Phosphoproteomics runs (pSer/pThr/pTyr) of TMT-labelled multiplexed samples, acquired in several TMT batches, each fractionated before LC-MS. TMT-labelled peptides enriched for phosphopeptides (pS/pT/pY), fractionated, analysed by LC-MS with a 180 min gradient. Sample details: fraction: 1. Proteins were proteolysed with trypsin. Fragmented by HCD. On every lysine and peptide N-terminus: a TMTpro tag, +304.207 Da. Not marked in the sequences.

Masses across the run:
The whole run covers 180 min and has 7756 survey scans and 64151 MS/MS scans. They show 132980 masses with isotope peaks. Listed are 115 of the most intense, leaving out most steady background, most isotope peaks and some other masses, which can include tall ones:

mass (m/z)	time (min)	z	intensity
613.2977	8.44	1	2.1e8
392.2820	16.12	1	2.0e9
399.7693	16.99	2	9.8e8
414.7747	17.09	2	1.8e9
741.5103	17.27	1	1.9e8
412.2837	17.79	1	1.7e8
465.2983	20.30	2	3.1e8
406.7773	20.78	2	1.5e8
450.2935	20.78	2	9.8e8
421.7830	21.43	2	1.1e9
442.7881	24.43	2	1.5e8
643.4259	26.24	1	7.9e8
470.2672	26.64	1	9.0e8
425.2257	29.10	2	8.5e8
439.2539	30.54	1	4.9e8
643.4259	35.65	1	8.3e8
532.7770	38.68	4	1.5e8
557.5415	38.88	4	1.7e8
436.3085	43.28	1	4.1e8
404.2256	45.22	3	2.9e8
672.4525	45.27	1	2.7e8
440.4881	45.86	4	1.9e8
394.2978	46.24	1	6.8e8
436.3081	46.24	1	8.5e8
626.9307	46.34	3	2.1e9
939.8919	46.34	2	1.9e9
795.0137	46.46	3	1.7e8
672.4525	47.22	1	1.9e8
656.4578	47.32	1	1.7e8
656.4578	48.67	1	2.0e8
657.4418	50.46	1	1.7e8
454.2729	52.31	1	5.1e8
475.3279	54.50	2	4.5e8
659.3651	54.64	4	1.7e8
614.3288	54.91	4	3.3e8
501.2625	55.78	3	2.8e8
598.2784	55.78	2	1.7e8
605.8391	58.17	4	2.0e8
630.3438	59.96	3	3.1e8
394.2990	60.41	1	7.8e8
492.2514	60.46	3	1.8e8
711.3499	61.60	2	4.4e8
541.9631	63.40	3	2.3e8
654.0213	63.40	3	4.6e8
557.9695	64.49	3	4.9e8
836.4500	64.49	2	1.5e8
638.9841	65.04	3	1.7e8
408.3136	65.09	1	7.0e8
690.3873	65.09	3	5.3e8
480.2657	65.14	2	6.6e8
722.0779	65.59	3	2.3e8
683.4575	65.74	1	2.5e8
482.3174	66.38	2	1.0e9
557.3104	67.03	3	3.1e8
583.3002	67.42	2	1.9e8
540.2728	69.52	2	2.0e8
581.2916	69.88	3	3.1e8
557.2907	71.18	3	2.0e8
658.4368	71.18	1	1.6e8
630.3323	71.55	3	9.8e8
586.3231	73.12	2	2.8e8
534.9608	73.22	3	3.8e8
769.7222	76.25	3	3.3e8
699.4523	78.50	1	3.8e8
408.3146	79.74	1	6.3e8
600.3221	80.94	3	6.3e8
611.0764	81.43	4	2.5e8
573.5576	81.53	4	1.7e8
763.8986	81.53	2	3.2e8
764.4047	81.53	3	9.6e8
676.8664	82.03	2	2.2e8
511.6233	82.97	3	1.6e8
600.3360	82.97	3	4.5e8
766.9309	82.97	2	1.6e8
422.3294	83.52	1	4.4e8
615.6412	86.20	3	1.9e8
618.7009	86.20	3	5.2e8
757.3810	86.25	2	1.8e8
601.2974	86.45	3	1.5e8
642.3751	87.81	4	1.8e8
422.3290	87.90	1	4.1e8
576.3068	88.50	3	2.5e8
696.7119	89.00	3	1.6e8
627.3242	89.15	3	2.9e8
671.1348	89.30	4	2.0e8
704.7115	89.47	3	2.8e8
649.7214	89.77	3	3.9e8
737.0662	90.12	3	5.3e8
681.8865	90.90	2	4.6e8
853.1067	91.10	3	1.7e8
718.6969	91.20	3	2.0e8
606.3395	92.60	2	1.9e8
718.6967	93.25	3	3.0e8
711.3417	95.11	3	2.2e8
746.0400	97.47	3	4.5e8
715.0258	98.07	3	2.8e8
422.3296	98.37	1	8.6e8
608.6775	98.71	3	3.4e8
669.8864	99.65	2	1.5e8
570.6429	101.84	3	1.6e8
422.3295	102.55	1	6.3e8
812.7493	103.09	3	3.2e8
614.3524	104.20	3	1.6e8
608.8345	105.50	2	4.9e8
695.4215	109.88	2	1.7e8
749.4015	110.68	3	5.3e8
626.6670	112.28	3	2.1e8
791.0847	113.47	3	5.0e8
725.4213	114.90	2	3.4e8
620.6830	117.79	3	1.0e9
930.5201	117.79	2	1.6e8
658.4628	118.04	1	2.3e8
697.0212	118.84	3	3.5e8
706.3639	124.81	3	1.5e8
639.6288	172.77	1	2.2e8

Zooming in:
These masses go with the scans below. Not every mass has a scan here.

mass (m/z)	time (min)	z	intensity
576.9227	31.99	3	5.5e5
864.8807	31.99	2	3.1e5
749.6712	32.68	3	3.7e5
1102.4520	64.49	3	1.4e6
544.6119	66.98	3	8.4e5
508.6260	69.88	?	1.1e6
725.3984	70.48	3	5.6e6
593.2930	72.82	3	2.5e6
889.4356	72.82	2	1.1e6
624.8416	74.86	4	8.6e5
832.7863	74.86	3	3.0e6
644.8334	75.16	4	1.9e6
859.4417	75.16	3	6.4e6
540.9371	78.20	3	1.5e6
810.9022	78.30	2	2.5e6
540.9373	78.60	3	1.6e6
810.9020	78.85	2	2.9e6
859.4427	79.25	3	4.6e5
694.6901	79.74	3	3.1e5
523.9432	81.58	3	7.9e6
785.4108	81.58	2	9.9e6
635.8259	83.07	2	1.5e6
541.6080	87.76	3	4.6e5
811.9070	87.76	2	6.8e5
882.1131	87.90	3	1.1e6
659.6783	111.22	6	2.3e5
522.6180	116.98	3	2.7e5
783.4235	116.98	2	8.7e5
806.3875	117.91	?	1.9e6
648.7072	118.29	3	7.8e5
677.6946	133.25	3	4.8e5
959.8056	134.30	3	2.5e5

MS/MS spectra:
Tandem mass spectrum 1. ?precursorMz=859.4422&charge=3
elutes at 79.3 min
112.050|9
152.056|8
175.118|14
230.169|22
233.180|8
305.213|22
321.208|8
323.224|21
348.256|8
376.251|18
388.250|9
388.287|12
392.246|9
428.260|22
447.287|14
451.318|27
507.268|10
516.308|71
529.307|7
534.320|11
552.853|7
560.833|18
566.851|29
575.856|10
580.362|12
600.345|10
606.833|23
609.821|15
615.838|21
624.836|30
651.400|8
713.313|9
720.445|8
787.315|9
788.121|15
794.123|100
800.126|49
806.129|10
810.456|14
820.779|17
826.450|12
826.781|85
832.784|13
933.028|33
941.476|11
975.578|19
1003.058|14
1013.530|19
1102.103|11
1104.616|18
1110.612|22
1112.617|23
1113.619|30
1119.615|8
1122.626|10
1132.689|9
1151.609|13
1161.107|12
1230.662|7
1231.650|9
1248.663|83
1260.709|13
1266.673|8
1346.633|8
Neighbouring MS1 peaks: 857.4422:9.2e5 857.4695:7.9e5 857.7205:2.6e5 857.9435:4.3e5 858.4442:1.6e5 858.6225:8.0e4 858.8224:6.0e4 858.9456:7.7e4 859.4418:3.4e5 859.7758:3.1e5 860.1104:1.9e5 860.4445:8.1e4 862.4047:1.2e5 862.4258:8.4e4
Proposed peptides:
1. AAS(ph)PSKPPISNAS(ph)ATPVGR - 0.45
2. AAS(ph)PSKPPIS(ph)NASATPVGR - 0.45
Ions assigned for the first candidate: y1 at 175.118, whole tag at 305.213, a1 at 348.256, b1 at 376.251, y4 at 428.260, b2 at 447.287, b3-H3PO4 at 516.308, y5 at 529.307, b6-H3PO4^2+ at 566.851, y6 at 600.345, b6-H2O^2+ at 606.833, b6^2+ at 615.838, y13-H3PO4^2+ at 624.836, b9-H3PO4^2+ at 720.445, precursor-H3PO4^3+ at 826.781, y16-H3PO4^2+ at 933.028, y10-H3PO4 at 941.476, b6-H3PO4 at 1132.689, y12-H3PO4 at 1151.609, b6 at 1230.662, y13-H3PO4 at 1248.663, y13 at 1346.633

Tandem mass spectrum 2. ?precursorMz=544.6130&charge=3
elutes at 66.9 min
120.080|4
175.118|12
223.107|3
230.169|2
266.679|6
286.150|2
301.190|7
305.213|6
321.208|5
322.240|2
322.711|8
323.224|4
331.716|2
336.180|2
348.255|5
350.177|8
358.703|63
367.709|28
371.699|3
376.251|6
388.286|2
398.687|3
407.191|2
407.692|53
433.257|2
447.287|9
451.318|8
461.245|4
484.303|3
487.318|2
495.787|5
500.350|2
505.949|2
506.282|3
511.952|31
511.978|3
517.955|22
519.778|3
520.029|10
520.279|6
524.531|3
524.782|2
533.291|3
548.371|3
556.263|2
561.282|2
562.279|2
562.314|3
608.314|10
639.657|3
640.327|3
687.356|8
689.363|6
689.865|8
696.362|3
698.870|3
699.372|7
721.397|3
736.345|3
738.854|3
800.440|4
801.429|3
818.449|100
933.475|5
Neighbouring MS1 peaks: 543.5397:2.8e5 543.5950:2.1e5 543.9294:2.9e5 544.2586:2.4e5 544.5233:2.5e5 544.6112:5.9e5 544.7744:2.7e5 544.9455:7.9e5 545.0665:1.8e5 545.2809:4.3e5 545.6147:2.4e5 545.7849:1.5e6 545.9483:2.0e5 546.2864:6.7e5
Proposed peptides:
1. ARS(ph)DPLFSAQR - 0.99
Ions assigned: Imm-F at 120.080, y1 at 175.118, b2^2+ at 266.679, y2-NH3 at 286.150, b3-H3PO4^2+ at 301.190, whole tag at 305.213, a1 at 348.255, b3^2+ at 350.177, b4-H3PO4^2+ at 358.703, b1 at 376.251, b4-H2O^2+ at 398.687, b4^2+ at 407.692, y4 at 461.245, precursor-H3PO4^3+ at 511.952, y5 at 608.314, y6 at 721.397, y7-H2O at 800.440, y7-NH3 at 801.429, y7 at 818.449, y8 at 933.475

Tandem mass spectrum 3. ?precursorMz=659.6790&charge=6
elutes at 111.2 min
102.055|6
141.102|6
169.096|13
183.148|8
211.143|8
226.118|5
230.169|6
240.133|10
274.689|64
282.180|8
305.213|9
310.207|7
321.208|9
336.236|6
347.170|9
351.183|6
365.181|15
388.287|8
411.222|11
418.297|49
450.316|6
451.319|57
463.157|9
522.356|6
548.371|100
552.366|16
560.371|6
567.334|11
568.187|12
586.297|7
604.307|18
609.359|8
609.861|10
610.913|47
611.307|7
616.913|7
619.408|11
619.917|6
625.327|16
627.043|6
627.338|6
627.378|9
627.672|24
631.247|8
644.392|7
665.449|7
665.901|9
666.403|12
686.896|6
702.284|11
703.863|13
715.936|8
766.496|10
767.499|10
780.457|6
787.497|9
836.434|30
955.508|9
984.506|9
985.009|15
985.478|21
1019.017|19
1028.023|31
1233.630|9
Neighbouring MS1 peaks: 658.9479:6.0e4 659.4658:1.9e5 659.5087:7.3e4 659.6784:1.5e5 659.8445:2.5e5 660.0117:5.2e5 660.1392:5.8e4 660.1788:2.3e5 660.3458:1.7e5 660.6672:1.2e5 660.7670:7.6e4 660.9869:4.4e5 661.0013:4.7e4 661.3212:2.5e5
Proposed peptides: no reliable match

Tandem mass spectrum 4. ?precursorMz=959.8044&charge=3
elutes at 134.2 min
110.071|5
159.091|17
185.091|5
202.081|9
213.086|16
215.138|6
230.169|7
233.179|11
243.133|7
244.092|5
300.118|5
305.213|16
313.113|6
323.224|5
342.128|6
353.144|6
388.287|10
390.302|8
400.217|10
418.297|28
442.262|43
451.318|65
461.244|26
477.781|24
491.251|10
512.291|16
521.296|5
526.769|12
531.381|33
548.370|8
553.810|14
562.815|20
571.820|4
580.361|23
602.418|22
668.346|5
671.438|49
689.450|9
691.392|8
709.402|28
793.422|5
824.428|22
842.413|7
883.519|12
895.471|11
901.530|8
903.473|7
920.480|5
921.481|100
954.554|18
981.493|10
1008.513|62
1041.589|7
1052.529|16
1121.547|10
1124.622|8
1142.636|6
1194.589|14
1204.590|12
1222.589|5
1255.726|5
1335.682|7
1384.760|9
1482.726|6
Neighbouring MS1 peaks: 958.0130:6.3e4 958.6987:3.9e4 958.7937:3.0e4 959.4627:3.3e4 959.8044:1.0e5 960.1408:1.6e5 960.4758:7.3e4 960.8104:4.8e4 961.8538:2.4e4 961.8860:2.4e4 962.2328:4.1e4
Proposed peptides:
1. LLAS(ph)PDASTLENSWSPDEEK - 0.95
Ions assigned: Imm-W at 159.091, internal SP at 185.091, internal NS at 202.081, internal PD at 213.086, internal TL at 215.138, internal LE at 243.133, internal EN at 244.092, internal SPD at 300.118, whole tag at 305.213, internal PDE at 342.128, a1 at 390.302, b1 at 418.297, y1 at 451.318, y5^2+ at 461.244, b2 at 531.381, y2 at 580.361, b3 at 602.418, b4-H3PO4 at 671.438, y3-H2O at 691.392, y3 at 709.402, y4 at 824.428, b6-H3PO4 at 883.519, y5-H2O at 903.473, y5 at 921.481, b7-H3PO4 at 954.554, b6 at 981.493, y6 at 1008.513, b8-H3PO4 at 1041.589, b7 at 1052.529, b8-H2O at 1121.547, b9-H3PO4 at 1142.636, y7 at 1194.589, b9-H2O at 1222.589, b10-H3PO4 at 1255.726, b10-H2O at 1335.682, b11-H3PO4 at 1384.760, b11 at 1482.726

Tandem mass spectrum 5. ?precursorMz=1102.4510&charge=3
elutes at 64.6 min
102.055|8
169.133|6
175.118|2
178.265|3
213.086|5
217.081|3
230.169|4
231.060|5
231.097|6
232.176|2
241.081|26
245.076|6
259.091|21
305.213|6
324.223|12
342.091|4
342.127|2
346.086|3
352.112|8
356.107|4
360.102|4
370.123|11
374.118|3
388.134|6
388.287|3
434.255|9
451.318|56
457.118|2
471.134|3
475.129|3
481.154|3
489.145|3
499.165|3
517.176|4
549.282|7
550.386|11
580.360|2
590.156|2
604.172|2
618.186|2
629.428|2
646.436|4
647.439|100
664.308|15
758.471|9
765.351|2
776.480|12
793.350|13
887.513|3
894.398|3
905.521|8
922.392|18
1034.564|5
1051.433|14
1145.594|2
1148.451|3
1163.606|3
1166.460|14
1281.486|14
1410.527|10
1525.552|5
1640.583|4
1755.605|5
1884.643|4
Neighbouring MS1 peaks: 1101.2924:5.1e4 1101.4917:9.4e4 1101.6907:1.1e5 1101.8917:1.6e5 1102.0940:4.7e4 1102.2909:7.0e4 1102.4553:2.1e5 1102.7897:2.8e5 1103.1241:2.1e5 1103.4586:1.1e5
Proposed peptides:
1. EDDEEEDDEDDDEEEEEEEPVK - 0.99
Ions assigned: Imm-E at 102.055, internal DE-CO at 217.081, internal DD at 231.060, internal EE-CO at 231.097, internal EE-H2O at 241.081, internal DE at 245.076, internal EE at 259.091, whole tag at 305.213, y3^2+ at 324.223, internal DDE-H2O at 342.091, internal DDD at 346.086, internal DEE-H2O at 356.107, internal DDE at 360.102, internal EEE-H2O at 370.123, internal DEE at 374.118, internal EEE at 388.134, b1 at 434.255, y1 at 451.318, internal DDED at 475.129, internal DDEE at 489.145, internal EEEE at 517.176, b2 at 549.282, y2 at 550.386, y3-H2O at 629.428, y3 at 647.439, b3 at 664.308, y4-H2O at 758.471, a4 at 765.351, y4 at 776.480, b4 at 793.350, y5-H2O at 887.513, a5 at 894.398, y5 at 905.521, b5 at 922.392, y6 at 1034.564, b6 at 1051.433, y7-H2O at 1145.594, b7-H2O at 1148.451, y7 at 1163.606, b7 at 1166.460, b8 at 1281.486, b9 at 1410.527, b10 at 1525.552, b11 at 1640.583, b12 at 1755.605, b13 at 1884.643

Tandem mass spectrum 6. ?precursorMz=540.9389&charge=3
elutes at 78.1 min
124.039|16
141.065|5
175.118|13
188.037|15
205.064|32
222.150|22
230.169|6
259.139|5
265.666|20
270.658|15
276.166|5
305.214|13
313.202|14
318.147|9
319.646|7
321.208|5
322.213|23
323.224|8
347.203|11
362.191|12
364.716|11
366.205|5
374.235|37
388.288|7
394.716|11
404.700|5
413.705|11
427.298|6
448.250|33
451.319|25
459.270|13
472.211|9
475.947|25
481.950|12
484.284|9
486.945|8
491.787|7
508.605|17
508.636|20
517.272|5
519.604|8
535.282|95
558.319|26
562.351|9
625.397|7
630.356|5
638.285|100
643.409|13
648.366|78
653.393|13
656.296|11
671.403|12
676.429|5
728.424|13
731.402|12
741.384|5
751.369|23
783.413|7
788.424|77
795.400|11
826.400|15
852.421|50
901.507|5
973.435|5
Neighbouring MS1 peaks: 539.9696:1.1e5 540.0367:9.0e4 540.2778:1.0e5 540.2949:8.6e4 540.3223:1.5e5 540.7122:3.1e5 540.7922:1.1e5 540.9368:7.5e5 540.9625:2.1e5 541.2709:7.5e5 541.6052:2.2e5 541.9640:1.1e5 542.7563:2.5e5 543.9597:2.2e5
Proposed peptides:
1. S(ph)PSIGM(ox)LSTATR - 0.85
2. S(ph)PSLGM(ox)LSTATR - 0.10
Ions assigned for the first candidate: y1 at 175.118, internal GM(ox) at 205.064, y2-NH3 at 259.139, y2 at 276.166, whole tag at 305.214, internal IGM(ox) at 318.147, y3 at 347.203, y4 at 448.250, b1 at 472.211, y5-H2O at 517.272, precursor-CH4SO^3+ at 519.604, y5 at 535.282, b3-H3PO4 at 558.319, y6-H2O at 630.356, b3-H2O at 638.285, y6 at 648.366, b3 at 656.296, b4-H3PO4 at 671.403, b5-H3PO4 at 728.424, y7-CH4SO at 731.402, b4-H2O at 751.369, y8-CH4SO at 788.424, y7 at 795.400, b5 at 826.400, y8 at 852.421, y9-CH4SO at 901.507, b6 at 973.435

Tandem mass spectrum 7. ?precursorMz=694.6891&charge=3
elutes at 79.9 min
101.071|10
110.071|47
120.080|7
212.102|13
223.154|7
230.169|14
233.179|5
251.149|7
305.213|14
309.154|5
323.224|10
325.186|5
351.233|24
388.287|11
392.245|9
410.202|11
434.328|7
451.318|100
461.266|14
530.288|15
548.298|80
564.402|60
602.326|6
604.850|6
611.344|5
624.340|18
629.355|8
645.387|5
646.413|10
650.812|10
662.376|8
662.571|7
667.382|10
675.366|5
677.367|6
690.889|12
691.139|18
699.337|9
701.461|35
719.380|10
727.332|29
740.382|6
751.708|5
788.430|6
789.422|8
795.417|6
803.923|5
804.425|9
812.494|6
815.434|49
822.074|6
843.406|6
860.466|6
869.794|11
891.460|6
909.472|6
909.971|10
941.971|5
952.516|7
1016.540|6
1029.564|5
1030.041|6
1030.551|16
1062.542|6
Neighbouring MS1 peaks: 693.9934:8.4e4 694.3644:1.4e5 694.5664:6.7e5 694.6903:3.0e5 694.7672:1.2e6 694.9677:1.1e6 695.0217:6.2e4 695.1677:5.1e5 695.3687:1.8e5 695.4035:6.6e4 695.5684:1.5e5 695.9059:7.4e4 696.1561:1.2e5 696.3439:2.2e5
Proposed peptides:
1. SS(ph)PAPTQTLPNSITQR - 0.70
Ions assigned: Imm-Q at 101.071, whole tag at 305.213, b1 at 392.245, b2-H3PO4 at 461.266, b4-H3PO4 at 629.355, a4 at 699.337, b4 at 727.332, y7 at 815.434, y9 at 1029.564

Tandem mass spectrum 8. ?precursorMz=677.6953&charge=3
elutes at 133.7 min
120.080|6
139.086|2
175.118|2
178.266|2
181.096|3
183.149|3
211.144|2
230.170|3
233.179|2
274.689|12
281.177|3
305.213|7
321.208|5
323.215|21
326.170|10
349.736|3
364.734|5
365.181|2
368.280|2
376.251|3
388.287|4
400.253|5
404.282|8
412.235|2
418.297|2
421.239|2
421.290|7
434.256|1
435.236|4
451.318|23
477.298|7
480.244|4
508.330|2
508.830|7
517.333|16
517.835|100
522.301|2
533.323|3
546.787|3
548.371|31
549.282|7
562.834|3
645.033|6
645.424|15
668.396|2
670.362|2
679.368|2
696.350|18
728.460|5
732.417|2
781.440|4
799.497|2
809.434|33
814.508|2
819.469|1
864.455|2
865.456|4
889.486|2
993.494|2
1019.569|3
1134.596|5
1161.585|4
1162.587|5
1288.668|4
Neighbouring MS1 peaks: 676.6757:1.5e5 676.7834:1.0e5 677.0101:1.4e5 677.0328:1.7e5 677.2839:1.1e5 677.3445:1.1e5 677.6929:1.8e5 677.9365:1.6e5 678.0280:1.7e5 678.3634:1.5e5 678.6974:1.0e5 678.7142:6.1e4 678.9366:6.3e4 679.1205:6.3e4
Proposed peptides:
1. EDFLPLDAT(ph)PPK - 0.99
Ions assigned: Imm-F at 120.080, internal LP-CO at 183.149, internal LP at 211.144, y2^2+ at 274.689, whole tag at 305.213, y3^2+ at 323.215, internal PLD at 326.170, y4-H3PO4^2+ at 364.734, y5-H3PO4^2+ at 400.253, b1 at 434.256, y1 at 451.318, y2 at 548.371, b2 at 549.282, y8-H3PO4^2+ at 562.834, precursor-H3PO4^3+ at 645.033, y3 at 645.424, b3 at 696.350, y4-H3PO4 at 728.460, a4 at 781.440, y5-H3PO4 at 799.497, b4 at 809.434, b6 at 1019.569, b7 at 1134.596, b9-H3PO4 at 1288.668

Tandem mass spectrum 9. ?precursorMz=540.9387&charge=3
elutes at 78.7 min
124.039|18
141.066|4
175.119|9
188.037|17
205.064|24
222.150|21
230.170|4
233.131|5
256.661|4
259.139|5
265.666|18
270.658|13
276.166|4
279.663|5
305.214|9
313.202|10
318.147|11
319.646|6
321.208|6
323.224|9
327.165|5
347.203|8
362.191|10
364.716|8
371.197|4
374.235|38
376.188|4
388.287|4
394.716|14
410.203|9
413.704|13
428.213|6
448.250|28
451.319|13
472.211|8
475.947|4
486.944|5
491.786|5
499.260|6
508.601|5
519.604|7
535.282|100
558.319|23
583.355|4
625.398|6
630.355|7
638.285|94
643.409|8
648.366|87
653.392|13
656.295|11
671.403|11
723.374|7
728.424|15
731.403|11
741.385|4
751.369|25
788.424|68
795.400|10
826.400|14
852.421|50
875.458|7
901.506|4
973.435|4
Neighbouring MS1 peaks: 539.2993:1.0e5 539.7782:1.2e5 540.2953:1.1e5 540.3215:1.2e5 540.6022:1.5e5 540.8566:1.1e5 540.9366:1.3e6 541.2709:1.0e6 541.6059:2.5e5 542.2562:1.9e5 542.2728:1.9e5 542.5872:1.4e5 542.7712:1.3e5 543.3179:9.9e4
Same precursor as scan 6. Recurring here: scan 6's y1, y2, y3, y4, y5, y6, y7 and y8.
Proposed peptides:
1. S(ph)PSIGM(ox)LSTATR - 0.85
2. S(ph)PSLGM(ox)LSTATR - 0.10
Ions assigned for the first candidate: y1 at 175.119, internal GM(ox) at 205.064, y2-NH3 at 259.139, y2 at 276.166, whole tag at 305.214, internal IGM(ox) at 318.147, y3 at 347.203, y4 at 448.250, b1 at 472.211, precursor-CH4SO^3+ at 519.604, y5 at 535.282, b3-H3PO4 at 558.319, y6-H2O at 630.355, b3-H2O at 638.285, y6 at 648.366, b3 at 656.295, b4-H3PO4 at 671.403, b5-H3PO4 at 728.424, y7-CH4SO at 731.403, b4-H2O at 751.369, y8-CH4SO at 788.424, y7 at 795.400, b5 at 826.400, y8 at 852.421, b6-H3PO4 at 875.458, y9-CH4SO at 901.506, b6 at 973.435

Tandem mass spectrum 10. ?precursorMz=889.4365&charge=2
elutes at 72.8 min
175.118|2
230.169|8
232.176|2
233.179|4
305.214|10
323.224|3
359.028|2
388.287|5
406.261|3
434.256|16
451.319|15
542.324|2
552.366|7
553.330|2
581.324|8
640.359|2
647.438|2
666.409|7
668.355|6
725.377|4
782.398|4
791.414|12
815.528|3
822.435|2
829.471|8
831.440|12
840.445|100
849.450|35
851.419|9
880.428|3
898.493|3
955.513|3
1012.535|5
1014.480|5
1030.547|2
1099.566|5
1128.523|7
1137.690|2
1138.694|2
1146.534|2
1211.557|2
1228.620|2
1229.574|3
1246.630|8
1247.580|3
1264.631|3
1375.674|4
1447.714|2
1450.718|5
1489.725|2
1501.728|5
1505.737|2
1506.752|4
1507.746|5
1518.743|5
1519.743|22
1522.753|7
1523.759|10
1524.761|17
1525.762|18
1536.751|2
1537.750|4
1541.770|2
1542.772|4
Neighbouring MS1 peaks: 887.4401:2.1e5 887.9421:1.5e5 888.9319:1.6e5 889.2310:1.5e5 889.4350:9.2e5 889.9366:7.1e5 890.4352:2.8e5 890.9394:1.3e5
Proposed peptides:
1. EFSGGS(ph)YNTK - 0.99
Ions assigned: whole tag at 305.214, a1 at 406.261, b1 at 434.256, y1 at 451.319, y2 at 552.366, a2 at 553.330, b2 at 581.324, a3 at 640.359, y3 at 666.409, b3 at 668.355, b4 at 725.377, b5 at 782.398, y4 at 829.471, precursor-H3PO4^2+ at 840.445, b6-H3PO4 at 851.419, precursor-H2O^2+ at 880.428, y5-H3PO4 at 898.493, y6-H3PO4 at 955.513, y7-H3PO4 at 1012.535, b7-H3PO4 at 1014.480, y8-H3PO4 at 1099.566, b8-H3PO4 at 1128.523, b9-H3PO4 at 1229.574, y9-H3PO4 at 1246.630

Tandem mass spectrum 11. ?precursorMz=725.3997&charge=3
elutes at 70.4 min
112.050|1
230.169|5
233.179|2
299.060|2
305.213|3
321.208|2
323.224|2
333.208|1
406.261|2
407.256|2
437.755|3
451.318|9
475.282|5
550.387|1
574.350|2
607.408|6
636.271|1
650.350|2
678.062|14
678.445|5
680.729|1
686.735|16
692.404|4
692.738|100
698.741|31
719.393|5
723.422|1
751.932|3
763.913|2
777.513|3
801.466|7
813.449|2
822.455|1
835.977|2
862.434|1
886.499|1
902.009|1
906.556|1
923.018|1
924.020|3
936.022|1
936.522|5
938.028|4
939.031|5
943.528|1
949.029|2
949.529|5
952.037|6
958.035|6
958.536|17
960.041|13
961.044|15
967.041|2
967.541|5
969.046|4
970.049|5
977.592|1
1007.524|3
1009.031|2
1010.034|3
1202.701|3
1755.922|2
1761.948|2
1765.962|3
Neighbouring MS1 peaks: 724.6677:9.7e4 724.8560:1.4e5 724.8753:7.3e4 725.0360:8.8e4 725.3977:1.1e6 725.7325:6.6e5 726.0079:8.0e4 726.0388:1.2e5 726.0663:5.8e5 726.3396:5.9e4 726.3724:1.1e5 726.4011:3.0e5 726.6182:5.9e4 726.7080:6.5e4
Proposed peptides:
1. TS(ph)VGSRPQAEVAGVK - 0.99
Ions assigned: whole tag at 305.213, b1 at 406.261, b6-H3PO4^2+ at 437.755, y1 at 451.318, b2-H3PO4 at 475.282, y2 at 550.387, b3-H3PO4 at 574.350, y3 at 607.408, b10-H3PO4^2+ at 650.350, y4 at 678.445, precursor-H3PO4^3+ at 692.738, precursor-H2O^3+ at 719.393, y11^2+ at 723.422, y12^2+ at 751.932, b13-H3PO4^2+ at 763.913, y5 at 777.513, y13^2+ at 801.466, b14-H3PO4^2+ at 813.449, y14-H3PO4^2+ at 835.977, b14^2+ at 862.434, y6 at 906.556, y7 at 977.592, y9 at 1202.701

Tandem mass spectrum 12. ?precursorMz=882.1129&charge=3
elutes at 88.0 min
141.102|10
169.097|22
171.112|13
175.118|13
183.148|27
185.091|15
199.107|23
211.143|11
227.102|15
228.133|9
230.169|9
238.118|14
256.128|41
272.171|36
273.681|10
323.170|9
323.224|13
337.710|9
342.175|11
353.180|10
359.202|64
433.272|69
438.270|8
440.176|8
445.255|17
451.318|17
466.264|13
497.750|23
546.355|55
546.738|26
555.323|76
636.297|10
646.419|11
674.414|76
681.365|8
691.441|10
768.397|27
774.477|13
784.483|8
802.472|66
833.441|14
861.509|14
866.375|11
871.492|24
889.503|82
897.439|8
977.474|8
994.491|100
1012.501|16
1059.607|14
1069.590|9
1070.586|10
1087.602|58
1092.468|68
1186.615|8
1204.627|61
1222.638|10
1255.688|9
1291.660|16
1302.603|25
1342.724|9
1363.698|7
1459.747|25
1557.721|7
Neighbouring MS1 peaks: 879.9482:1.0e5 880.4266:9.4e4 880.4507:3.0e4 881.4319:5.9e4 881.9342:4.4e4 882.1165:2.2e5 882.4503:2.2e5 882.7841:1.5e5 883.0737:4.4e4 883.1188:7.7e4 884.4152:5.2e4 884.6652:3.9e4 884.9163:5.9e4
Proposed peptides:
1. QLQQSPTPASPIPESGS(ph)PVPSR - 0.98
Ions assigned: internal PA-CO at 141.102, internal PA at 169.097, internal PT-CO at 171.112, y1 at 175.118, internal PI-CO at 183.148, internal SP at 185.091, internal PT at 199.107, internal PI at 211.143, internal PE at 227.102, internal PAS-H2O at 238.118, internal PAS at 256.128, y3-NH3 at 342.175, internal PASP at 353.180, y3 at 359.202, b1 at 433.272, internal PASPI at 466.264, y10-H3PO4^2+ at 497.750, b2 at 546.355, y10^2+ at 546.738, y5 at 555.323, a3 at 646.419, b3 at 674.414, y7-H3PO4 at 681.365, y8-H3PO4 at 768.397, a4 at 774.477, b4 at 802.472, a5 at 861.509, y8 at 866.375, b5-H2O at 871.492, b5 at 889.503, y9-H3PO4 at 897.439, y10-H3PO4 at 994.491, a7 at 1059.607, b7-H2O at 1069.590, b7-NH3 at 1070.586, b7 at 1087.602, y10 at 1092.468, y12-H3PO4 at 1204.627, b9 at 1255.688, y13-H3PO4 at 1291.660, y12 at 1302.603, b10 at 1342.724, y15-H3PO4 at 1459.747, y15 at 1557.721

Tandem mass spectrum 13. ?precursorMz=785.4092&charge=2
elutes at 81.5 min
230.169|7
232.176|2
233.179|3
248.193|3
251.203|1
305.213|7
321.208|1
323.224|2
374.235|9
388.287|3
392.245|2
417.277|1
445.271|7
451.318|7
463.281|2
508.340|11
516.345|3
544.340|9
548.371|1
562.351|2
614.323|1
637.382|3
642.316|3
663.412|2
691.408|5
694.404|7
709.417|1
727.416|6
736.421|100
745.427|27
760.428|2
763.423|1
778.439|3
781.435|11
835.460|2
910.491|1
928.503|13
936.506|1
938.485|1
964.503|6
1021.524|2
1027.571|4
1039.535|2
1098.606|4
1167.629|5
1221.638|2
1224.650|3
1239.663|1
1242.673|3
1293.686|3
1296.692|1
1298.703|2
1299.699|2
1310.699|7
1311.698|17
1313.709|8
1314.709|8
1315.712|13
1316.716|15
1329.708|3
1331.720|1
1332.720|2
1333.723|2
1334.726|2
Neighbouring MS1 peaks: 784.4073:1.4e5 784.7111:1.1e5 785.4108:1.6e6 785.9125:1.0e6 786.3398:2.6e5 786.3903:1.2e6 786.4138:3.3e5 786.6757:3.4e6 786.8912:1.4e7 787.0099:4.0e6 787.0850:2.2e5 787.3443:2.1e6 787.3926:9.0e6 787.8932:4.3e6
Proposed peptides:
1. S(ph)AVFSGEGK - 0.99
Ions assigned: whole tag at 305.213, b2-H3PO4 at 445.271, y1 at 451.318, y2 at 508.340, b3-H3PO4 at 544.340, a3 at 614.323, y3 at 637.382, b3 at 642.316, b4-H3PO4 at 691.408, y4 at 694.404, precursor-H3PO4^2+ at 736.421, y5-H2O at 763.423, b5-H3PO4 at 778.439, y5 at 781.435, b6-H3PO4 at 835.460, y6-H2O at 910.491, y6 at 928.503, b7-H3PO4 at 964.503, b8-H3PO4 at 1021.524, y7 at 1027.571, y8 at 1098.606

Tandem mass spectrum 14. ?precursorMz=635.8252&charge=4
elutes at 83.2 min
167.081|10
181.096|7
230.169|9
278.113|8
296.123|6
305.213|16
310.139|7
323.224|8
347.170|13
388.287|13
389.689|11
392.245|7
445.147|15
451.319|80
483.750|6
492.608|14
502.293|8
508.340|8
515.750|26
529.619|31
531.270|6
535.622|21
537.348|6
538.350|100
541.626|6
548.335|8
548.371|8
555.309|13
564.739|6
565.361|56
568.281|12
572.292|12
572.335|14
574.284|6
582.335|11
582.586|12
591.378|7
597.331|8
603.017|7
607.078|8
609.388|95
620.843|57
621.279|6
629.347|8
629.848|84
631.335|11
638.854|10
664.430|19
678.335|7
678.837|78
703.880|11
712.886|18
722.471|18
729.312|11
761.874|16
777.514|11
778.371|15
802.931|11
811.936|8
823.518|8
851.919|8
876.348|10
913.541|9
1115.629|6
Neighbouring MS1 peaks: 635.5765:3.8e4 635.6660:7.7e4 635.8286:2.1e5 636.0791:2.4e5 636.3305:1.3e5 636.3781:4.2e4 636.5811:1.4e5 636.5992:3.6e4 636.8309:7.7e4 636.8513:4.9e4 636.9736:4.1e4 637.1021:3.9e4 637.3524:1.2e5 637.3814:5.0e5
Proposed peptides:
1. SYS(ph)SKDPS(ph)PTLASK - 0.55
2. SYSS(ph)KDPS(ph)PTLASK - 0.45
Ions assigned for the first candidate: whole tag at 305.213, b1 at 392.245, y1 at 451.319, y2 at 538.350, internal KD at 548.335, b2 at 555.309, b5-H3PO4^2+ at 572.335, y3-H2O at 591.378, y3 at 609.388, b6-H3PO4^2+ at 629.848, b6^2+ at 678.837, y4 at 722.471, b8-H3PO4^2+ at 761.874, y5 at 823.518

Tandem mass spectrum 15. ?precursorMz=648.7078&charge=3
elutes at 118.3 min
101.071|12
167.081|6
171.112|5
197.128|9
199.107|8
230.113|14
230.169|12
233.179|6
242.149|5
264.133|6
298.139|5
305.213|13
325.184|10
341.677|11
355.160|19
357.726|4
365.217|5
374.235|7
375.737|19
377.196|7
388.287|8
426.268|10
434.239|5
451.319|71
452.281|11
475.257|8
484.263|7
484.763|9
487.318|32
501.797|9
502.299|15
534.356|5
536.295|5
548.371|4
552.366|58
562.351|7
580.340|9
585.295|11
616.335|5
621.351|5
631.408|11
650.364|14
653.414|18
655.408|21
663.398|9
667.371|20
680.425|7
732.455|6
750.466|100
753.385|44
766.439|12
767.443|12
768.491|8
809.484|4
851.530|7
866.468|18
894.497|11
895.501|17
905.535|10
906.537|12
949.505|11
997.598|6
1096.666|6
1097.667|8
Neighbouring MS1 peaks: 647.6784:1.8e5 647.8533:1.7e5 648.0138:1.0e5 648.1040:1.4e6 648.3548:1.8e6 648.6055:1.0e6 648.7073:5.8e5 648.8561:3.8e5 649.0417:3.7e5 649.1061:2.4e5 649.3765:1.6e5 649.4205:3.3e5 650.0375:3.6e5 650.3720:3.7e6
Proposed peptides:
1. S(ph)LPALTQVPTTK - 0.98
Ions assigned: Imm-Q at 101.071, internal PT-CO at 171.112, internal VP at 197.128, internal PT at 199.107, internal TQ at 230.113, whole tag at 305.213, internal QVP at 325.184, y4^2+ at 375.737, y1 at 451.319, b2-H3PO4 at 487.318, y2-H2O at 534.356, y2 at 552.366, b2 at 585.295, y3 at 653.414, b4-H3PO4 at 655.408, y4-H2O at 732.455, y4 at 750.466, b4 at 753.385, b5-H3PO4 at 768.491, b5 at 866.468, b6-H2O at 949.505, b7-H3PO4 at 997.598, b8-H3PO4 at 1096.666, b8-H3PO4 iso1 at 1097.667

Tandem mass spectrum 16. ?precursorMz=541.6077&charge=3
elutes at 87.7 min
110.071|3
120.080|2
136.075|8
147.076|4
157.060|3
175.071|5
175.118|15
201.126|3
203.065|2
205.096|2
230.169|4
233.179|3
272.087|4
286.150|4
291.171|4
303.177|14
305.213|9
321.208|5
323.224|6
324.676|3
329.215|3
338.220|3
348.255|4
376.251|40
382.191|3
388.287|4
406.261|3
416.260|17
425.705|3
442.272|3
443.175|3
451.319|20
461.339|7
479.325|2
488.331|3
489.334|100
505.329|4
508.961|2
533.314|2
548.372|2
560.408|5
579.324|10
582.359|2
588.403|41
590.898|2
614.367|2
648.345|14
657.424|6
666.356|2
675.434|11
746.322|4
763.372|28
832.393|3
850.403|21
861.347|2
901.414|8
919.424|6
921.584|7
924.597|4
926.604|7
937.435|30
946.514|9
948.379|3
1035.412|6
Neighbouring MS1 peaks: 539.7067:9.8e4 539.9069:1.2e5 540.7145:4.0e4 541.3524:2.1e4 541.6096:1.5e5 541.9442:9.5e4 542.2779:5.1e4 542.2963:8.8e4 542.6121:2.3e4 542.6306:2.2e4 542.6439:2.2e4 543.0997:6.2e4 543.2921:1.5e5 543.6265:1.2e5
Proposed peptides:
1. ALVSSDS(ph)YLQR - 0.99
Ions assigned: Imm-Y at 136.075, internal SS-CO at 147.076, internal SS-H2O at 157.060, internal SS at 175.071, y1 at 175.118, internal SD at 203.065, y2-NH3 at 286.150, y2 at 303.177, whole tag at 305.213, y5-H3PO4^2+ at 324.676, a1 at 348.255, b1 at 376.251, y6-H3PO4^2+ at 382.191, y3 at 416.260, y7-H3PO4^2+ at 425.705, a2 at 461.339, b2 at 489.334, a3 at 560.408, y4 at 579.324, b3 at 588.403, y5-H3PO4 at 648.345, b4-H2O at 657.424, b4 at 675.434, y5 at 746.322, y6-H3PO4 at 763.372, y7-H3PO4 at 850.403, y6 at 861.347, y8-H3PO4 at 937.435, b7-H3PO4 at 946.514, y7 at 948.379, y8 at 1035.412

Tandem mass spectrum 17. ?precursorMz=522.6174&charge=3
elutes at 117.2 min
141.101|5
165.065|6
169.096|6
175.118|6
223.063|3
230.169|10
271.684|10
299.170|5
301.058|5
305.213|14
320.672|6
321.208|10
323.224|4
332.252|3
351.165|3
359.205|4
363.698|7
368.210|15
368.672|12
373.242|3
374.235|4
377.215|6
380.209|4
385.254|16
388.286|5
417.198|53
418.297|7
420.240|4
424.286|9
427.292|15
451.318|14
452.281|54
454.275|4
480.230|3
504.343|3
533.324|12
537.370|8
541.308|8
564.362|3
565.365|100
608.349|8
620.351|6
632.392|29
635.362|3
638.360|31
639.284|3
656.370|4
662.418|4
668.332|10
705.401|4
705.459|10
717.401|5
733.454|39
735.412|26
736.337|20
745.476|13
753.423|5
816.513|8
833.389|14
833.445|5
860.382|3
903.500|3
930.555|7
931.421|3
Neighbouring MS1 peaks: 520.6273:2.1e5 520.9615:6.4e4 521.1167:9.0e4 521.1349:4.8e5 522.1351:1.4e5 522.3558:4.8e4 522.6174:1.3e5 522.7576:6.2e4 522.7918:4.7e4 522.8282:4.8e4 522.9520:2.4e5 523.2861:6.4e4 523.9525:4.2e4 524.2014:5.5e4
Proposed peptides:
1. FIPAPPSS(ph)PLR - 0.95
2. FIPAPPS(ph)SPLR - 0.05
Ions assigned for the first candidate: internal PA-CO at 141.101, internal PA at 169.096, y1 at 175.118, whole tag at 305.213, y7-H3PO4^2+ at 368.210, y6^2+ at 368.672, y3 at 385.254, y7^2+ at 417.198, a1 at 424.286, b1 at 452.281, y4-H3PO4 at 454.275, a2 at 537.370, y5-H3PO4 at 541.308, b2 at 565.365, y6-H3PO4 at 638.360, y5 at 639.284, b3 at 662.418, a4 at 705.459, b4 at 733.454, y7-H3PO4 at 735.412, y6 at 736.337, y7 at 833.389, y9-H3PO4 at 903.500

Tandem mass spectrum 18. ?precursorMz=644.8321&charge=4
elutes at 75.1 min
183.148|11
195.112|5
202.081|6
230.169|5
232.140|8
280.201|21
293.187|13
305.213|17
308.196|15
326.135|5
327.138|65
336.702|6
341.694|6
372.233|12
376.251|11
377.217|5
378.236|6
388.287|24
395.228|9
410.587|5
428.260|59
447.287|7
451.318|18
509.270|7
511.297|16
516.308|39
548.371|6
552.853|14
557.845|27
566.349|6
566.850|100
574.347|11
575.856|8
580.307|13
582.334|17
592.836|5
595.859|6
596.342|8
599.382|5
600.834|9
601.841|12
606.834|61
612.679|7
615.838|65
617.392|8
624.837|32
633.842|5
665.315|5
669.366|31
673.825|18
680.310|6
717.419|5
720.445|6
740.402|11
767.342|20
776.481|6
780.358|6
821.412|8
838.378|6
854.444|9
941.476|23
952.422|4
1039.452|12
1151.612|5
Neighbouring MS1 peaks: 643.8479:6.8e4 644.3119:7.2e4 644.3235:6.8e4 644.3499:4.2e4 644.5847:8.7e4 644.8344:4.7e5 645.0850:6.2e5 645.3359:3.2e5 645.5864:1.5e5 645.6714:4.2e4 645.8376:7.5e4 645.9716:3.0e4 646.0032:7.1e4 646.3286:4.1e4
Proposed peptides:
1. AAS(ph)PSKPPISNASAT(ph)PVGR - 0.99
Ions assigned: internal PP at 195.112, internal SN at 202.081, y2 at 232.140, whole tag at 305.213, internal PPI at 308.196, b1 at 376.251, internal PPIS at 395.228, y4 at 428.260, b2 at 447.287, internal PPISN at 509.270, y5-H3PO4 at 511.297, b3-H3PO4 at 516.308, b6-H3PO4^2+ at 566.850, internal PPISNA at 580.307, y6-H3PO4 at 582.334, internal PSK-H2O at 599.382, b6-H2O^2+ at 606.834, b6^2+ at 615.838, internal PSK at 617.392, y13-H3PO4^2+ at 624.837, y13-NH3^2+ at 665.315, y7-H3PO4 at 669.366, y13^2+ at 673.825, y6 at 680.310, b9-H3PO4^2+ at 720.445, y8-H3PO4 at 740.402, y7 at 767.342, b5-H2O at 780.358, y8 at 838.378, y9-H3PO4 at 854.444, y10-H3PO4 at 941.476, y9 at 952.422, y10 at 1039.452, y12-H3PO4 at 1151.612

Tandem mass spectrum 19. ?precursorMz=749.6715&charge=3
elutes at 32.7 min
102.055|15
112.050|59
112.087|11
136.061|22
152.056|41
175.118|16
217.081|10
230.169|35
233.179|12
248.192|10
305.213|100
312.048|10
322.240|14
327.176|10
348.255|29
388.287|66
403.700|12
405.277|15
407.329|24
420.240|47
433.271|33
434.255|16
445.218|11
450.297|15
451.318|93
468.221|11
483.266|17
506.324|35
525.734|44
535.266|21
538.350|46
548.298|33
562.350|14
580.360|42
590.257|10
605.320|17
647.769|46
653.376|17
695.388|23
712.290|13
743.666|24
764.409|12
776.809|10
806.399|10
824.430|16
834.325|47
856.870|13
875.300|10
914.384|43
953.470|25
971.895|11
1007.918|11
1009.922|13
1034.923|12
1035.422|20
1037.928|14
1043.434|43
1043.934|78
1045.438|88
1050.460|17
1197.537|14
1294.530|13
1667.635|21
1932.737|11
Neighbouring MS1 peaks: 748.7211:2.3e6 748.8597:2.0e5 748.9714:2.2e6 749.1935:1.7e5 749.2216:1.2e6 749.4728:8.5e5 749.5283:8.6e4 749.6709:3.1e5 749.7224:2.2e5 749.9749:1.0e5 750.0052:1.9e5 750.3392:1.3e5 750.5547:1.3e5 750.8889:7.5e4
Proposed peptides:
1. DDRDEDEDEEDEK - 0.99
Ions assigned: Imm-E at 102.055, Imm-R-NH3 at 112.087, whole tag at 305.213, b4^2+ at 403.700, b1 at 420.240, y1 at 451.318, b5^2+ at 468.221, b6^2+ at 525.734, b2 at 535.266, y2-H2O at 562.350, y2 at 580.360, b7^2+ at 590.257, b8^2+ at 647.769, y3 at 695.388, b9^2+ at 712.290, precursor-H2O^3+ at 743.666, b10^2+ at 776.809, b4 at 806.399, y4 at 824.430, b11^2+ at 834.325, y11^2+ at 856.870, y12^2+ at 914.384, y5 at 953.470, b6 at 1050.460, y7 at 1197.537, b8 at 1294.530, b11 at 1667.635

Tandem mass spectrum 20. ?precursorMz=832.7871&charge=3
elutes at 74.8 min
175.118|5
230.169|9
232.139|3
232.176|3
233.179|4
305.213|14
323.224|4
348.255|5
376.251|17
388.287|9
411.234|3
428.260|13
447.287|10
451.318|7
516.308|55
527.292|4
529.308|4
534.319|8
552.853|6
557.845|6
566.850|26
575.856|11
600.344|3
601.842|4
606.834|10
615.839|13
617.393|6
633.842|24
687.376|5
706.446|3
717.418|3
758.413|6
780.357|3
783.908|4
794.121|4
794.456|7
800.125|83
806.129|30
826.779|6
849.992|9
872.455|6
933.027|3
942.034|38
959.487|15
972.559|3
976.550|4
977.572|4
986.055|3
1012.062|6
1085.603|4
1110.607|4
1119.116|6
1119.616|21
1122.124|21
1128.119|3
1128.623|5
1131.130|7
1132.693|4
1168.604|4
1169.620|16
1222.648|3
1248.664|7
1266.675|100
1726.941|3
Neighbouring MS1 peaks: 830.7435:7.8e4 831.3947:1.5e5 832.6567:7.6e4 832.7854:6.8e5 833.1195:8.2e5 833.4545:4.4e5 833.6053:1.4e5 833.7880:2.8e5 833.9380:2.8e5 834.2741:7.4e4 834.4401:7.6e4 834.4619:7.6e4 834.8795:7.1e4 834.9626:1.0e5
Compared with scan 18, this peptide measures about 79.96 Da lighter. Recurring here: that scan's b1, b2, b6^2+, y2 and y4. Shifted by that mass: that scan's y6 to 600.344, y7 to 687.376, y8 to 758.413, y9 to 872.455, y10 to 959.487.
Proposed peptides:
1. AAS(ph)PSKPPISNASATPVGR - 0.90
2. AASPS(ph)KPPISNASATPVGR - 0.10
Ions assigned for the first candidate: y1 at 175.118, y2 at 232.139, whole tag at 305.213, a1 at 348.255, b1 at 376.251, y4-NH3 at 411.234, y4 at 428.260, b2 at 447.287, b3-H3PO4 at 516.308, y5 at 529.308, b6-H3PO4^2+ at 566.850, y6 at 600.344, b6-H2O^2+ at 606.834, b6^2+ at 615.839, internal PSK at 617.393, y13^2+ at 633.842, y7 at 687.376, y8 at 758.413, b5-H2O at 780.357, precursor-H3PO4^3+ at 800.125, precursor-H2O^3+ at 826.779, y14^2+ at 849.992, y9 at 872.455, y16-H2O^2+ at 933.027, y16^2+ at 942.034, y10 at 959.487, y17-H3PO4^2+ at 976.550, b15-H3PO4^2+ at 986.055, y18-H3PO4^2+ at 1012.062, b6-H3PO4 at 1132.693, y12 at 1169.620, y13-H2O at 1248.664, y13 at 1266.675

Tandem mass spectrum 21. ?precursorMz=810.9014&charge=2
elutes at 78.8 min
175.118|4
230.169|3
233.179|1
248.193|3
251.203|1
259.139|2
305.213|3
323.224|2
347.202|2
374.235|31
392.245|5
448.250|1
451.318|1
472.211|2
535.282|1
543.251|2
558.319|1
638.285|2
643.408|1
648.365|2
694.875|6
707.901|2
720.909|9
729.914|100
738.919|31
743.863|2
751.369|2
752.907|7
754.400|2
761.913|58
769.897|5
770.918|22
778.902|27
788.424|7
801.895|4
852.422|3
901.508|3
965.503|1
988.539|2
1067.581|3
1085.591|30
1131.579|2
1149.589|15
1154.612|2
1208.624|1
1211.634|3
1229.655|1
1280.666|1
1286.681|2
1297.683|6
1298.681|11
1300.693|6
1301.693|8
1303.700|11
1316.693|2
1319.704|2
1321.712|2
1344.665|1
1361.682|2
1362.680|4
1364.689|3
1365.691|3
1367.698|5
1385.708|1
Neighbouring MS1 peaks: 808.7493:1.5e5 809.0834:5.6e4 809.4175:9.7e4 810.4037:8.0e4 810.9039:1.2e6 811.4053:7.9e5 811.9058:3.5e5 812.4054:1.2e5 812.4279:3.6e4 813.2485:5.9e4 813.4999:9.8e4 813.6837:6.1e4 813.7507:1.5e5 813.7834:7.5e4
Same neutral mass as scan 9, in a different charge state and at about the same time. The peaks in common include that scan's b1, y1, y3, y4, y5, y6 and y8.
Proposed peptides:
1. S(ph)PSIGM(ox)LSTATR - 0.85
2. S(ph)PSLGM(ox)LSTATR - 0.10
Ions assigned for the first candidate: y1 at 175.118, y2-NH3 at 259.139, whole tag at 305.213, y3 at 347.202, y4 at 448.250, b1 at 472.211, y5 at 535.282, b3-H3PO4 at 558.319, b3-H2O at 638.285, y6 at 648.365, b4-H2O at 751.369, precursor-H3PO4^2+ at 761.913, precursor-CH4SO^2+ at 778.902, y8-CH4SO at 788.424, precursor-H2O^2+ at 801.895, y8 at 852.422, y9-CH4SO at 901.508, y9 at 965.503, b7-H3PO4 at 988.539, y11-CH4SO at 1085.591, y11-H2O at 1131.579, y11 at 1149.589

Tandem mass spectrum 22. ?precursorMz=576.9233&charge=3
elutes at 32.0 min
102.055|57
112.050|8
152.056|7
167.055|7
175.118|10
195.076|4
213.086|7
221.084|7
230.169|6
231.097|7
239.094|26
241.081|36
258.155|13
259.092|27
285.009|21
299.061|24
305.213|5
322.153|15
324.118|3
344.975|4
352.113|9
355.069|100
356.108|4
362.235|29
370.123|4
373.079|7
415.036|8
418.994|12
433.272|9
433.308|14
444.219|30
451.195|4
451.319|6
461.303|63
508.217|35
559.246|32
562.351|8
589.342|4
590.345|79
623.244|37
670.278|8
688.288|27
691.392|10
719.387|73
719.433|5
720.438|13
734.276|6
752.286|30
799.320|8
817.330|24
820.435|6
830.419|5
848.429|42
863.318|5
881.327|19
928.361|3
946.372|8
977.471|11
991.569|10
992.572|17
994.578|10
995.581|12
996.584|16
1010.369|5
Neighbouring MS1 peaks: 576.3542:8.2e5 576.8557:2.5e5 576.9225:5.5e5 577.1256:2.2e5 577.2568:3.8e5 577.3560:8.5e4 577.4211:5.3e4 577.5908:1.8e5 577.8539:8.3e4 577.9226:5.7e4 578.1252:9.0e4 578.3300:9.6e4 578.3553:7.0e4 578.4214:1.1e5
Proposed peptides:
1. GVEEEEEDGEM(ox)R - 0.99
Ions assigned: Imm-E at 102.055, y1 at 175.118, internal EE-CO at 231.097, internal EE-H2O at 241.081, y2-CH4SO at 258.155, internal EE at 259.092, whole tag at 305.213, y2 at 322.153, b1 at 362.235, a2 at 433.308, y4-CH4SO at 444.219, y3 at 451.195, b2 at 461.303, y4 at 508.217, y5-CH4SO at 559.246, a3 at 562.351, b3 at 590.345, y5 at 623.244, y6-CH4SO at 688.288, a4 at 691.392, b4 at 719.387, y6-H2O at 734.276, y6 at 752.286, y7-CH4SO at 817.330, a5 at 820.435, b5-H2O at 830.419, b5 at 848.429, y7-H2O at 863.318, y7 at 881.327, y8-CH4SO at 946.372, b6 at 977.471, y8 at 1010.369

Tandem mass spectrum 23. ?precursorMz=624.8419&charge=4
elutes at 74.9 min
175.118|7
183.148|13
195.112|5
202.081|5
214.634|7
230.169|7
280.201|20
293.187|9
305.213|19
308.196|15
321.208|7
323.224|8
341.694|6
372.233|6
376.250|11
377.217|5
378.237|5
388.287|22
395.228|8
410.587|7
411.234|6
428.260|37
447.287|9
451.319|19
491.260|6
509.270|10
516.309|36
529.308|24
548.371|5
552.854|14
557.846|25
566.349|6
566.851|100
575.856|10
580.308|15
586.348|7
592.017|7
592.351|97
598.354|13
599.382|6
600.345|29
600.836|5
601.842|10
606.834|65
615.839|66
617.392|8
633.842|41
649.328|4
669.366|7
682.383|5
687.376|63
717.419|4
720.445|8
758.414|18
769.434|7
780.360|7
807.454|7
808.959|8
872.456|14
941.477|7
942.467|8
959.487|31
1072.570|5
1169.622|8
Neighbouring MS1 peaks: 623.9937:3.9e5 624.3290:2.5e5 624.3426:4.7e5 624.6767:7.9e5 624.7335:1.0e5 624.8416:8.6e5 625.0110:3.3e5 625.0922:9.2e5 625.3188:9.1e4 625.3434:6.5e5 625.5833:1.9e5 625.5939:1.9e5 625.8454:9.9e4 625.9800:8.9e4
Same neutral mass as scan 20, at another charge and at about the same time. The peaks in common include scan 20's y5, y6, y7, y8, y9, y10, y12 and y13^2+.
Proposed peptides:
1. AAS(ph)PSKPPISNASATPVGR - 0.98
Ions assigned: y1 at 175.118, internal PP at 195.112, internal SN at 202.081, y4^2+ at 214.634, whole tag at 305.213, internal PPI at 308.196, b1 at 376.250, internal PPIS at 395.228, y4-NH3 at 411.234, y4 at 428.260, b2 at 447.287, internal PPISN at 509.270, b3-H3PO4 at 516.309, y5 at 529.308, b6-H3PO4^2+ at 566.851, internal PPISNA at 580.308, internal PSK-H2O at 599.382, y6 at 600.345, b6-H2O^2+ at 606.834, b6^2+ at 615.839, internal PSK at 617.392, y13^2+ at 633.842, y7-H2O at 669.366, y7 at 687.376, b9-H3PO4^2+ at 720.445, y8 at 758.414, b9^2+ at 769.434, b5-H2O at 780.360, y9 at 872.456, y10-H2O at 941.477, y10-NH3 at 942.467, y10 at 959.487, y11 at 1072.570, y12 at 1169.622

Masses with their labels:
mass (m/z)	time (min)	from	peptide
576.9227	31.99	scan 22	GVEEEEEDGEM(ox)R
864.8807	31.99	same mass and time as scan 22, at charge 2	GVEEEEEDGEM(ox)R
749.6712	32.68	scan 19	DDRDEDEDEEDEK
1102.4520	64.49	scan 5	EDDEEEDDEDDDEEEEEEEPVK
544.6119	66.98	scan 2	ARS(ph)DPLFSAQR
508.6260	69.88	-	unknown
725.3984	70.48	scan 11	TS(ph)VGSRPQAEVAGVK
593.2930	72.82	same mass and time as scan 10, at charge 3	EFSGGS(ph)YNTK
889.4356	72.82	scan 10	EFSGGS(ph)YNTK
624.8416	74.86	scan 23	AAS(ph)PSKPPISNASATPVGR
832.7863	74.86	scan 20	AAS(ph)PSKPPISNASATPVGR (site uncertain)
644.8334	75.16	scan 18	AAS(ph)PSKPPISNASAT(ph)PVGR
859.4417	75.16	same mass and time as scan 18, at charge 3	AAS(ph)PSKPPISNASAT(ph)PVGR
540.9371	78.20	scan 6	S(ph)PSIGM(ox)LSTATR
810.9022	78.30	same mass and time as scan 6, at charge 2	S(ph)PSIGM(ox)LSTATR
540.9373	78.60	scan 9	S(ph)PSIGM(ox)LSTATR
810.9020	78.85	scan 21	S(ph)PSIGM(ox)LSTATR
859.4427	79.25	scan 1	AAS(ph)PSKPPISNAS(ph)ATPVGR (site uncertain)
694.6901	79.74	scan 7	SS(ph)PAPTQTLPNSITQR (uncertain)
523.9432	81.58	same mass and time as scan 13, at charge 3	S(ph)AVFSGEGK
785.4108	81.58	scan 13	S(ph)AVFSGEGK
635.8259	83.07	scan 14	SYS(ph)SKDPS(ph)PTLASK (site uncertain)
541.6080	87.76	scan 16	ALVSSDS(ph)YLQR
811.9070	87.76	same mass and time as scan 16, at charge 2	ALVSSDS(ph)YLQR
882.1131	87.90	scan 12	QLQQSPTPASPIPESGS(ph)PVPSR
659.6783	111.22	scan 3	unknown
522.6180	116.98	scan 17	FIPAPPSS(ph)PLR (site uncertain)
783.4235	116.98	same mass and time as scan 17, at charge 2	FIPAPPSS(ph)PLR (site uncertain)
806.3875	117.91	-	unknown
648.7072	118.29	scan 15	S(ph)LPALTQVPTTK
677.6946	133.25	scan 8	EDFLPLDAT(ph)PPK
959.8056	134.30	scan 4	LLAS(ph)PDASTLENSWSPDEEK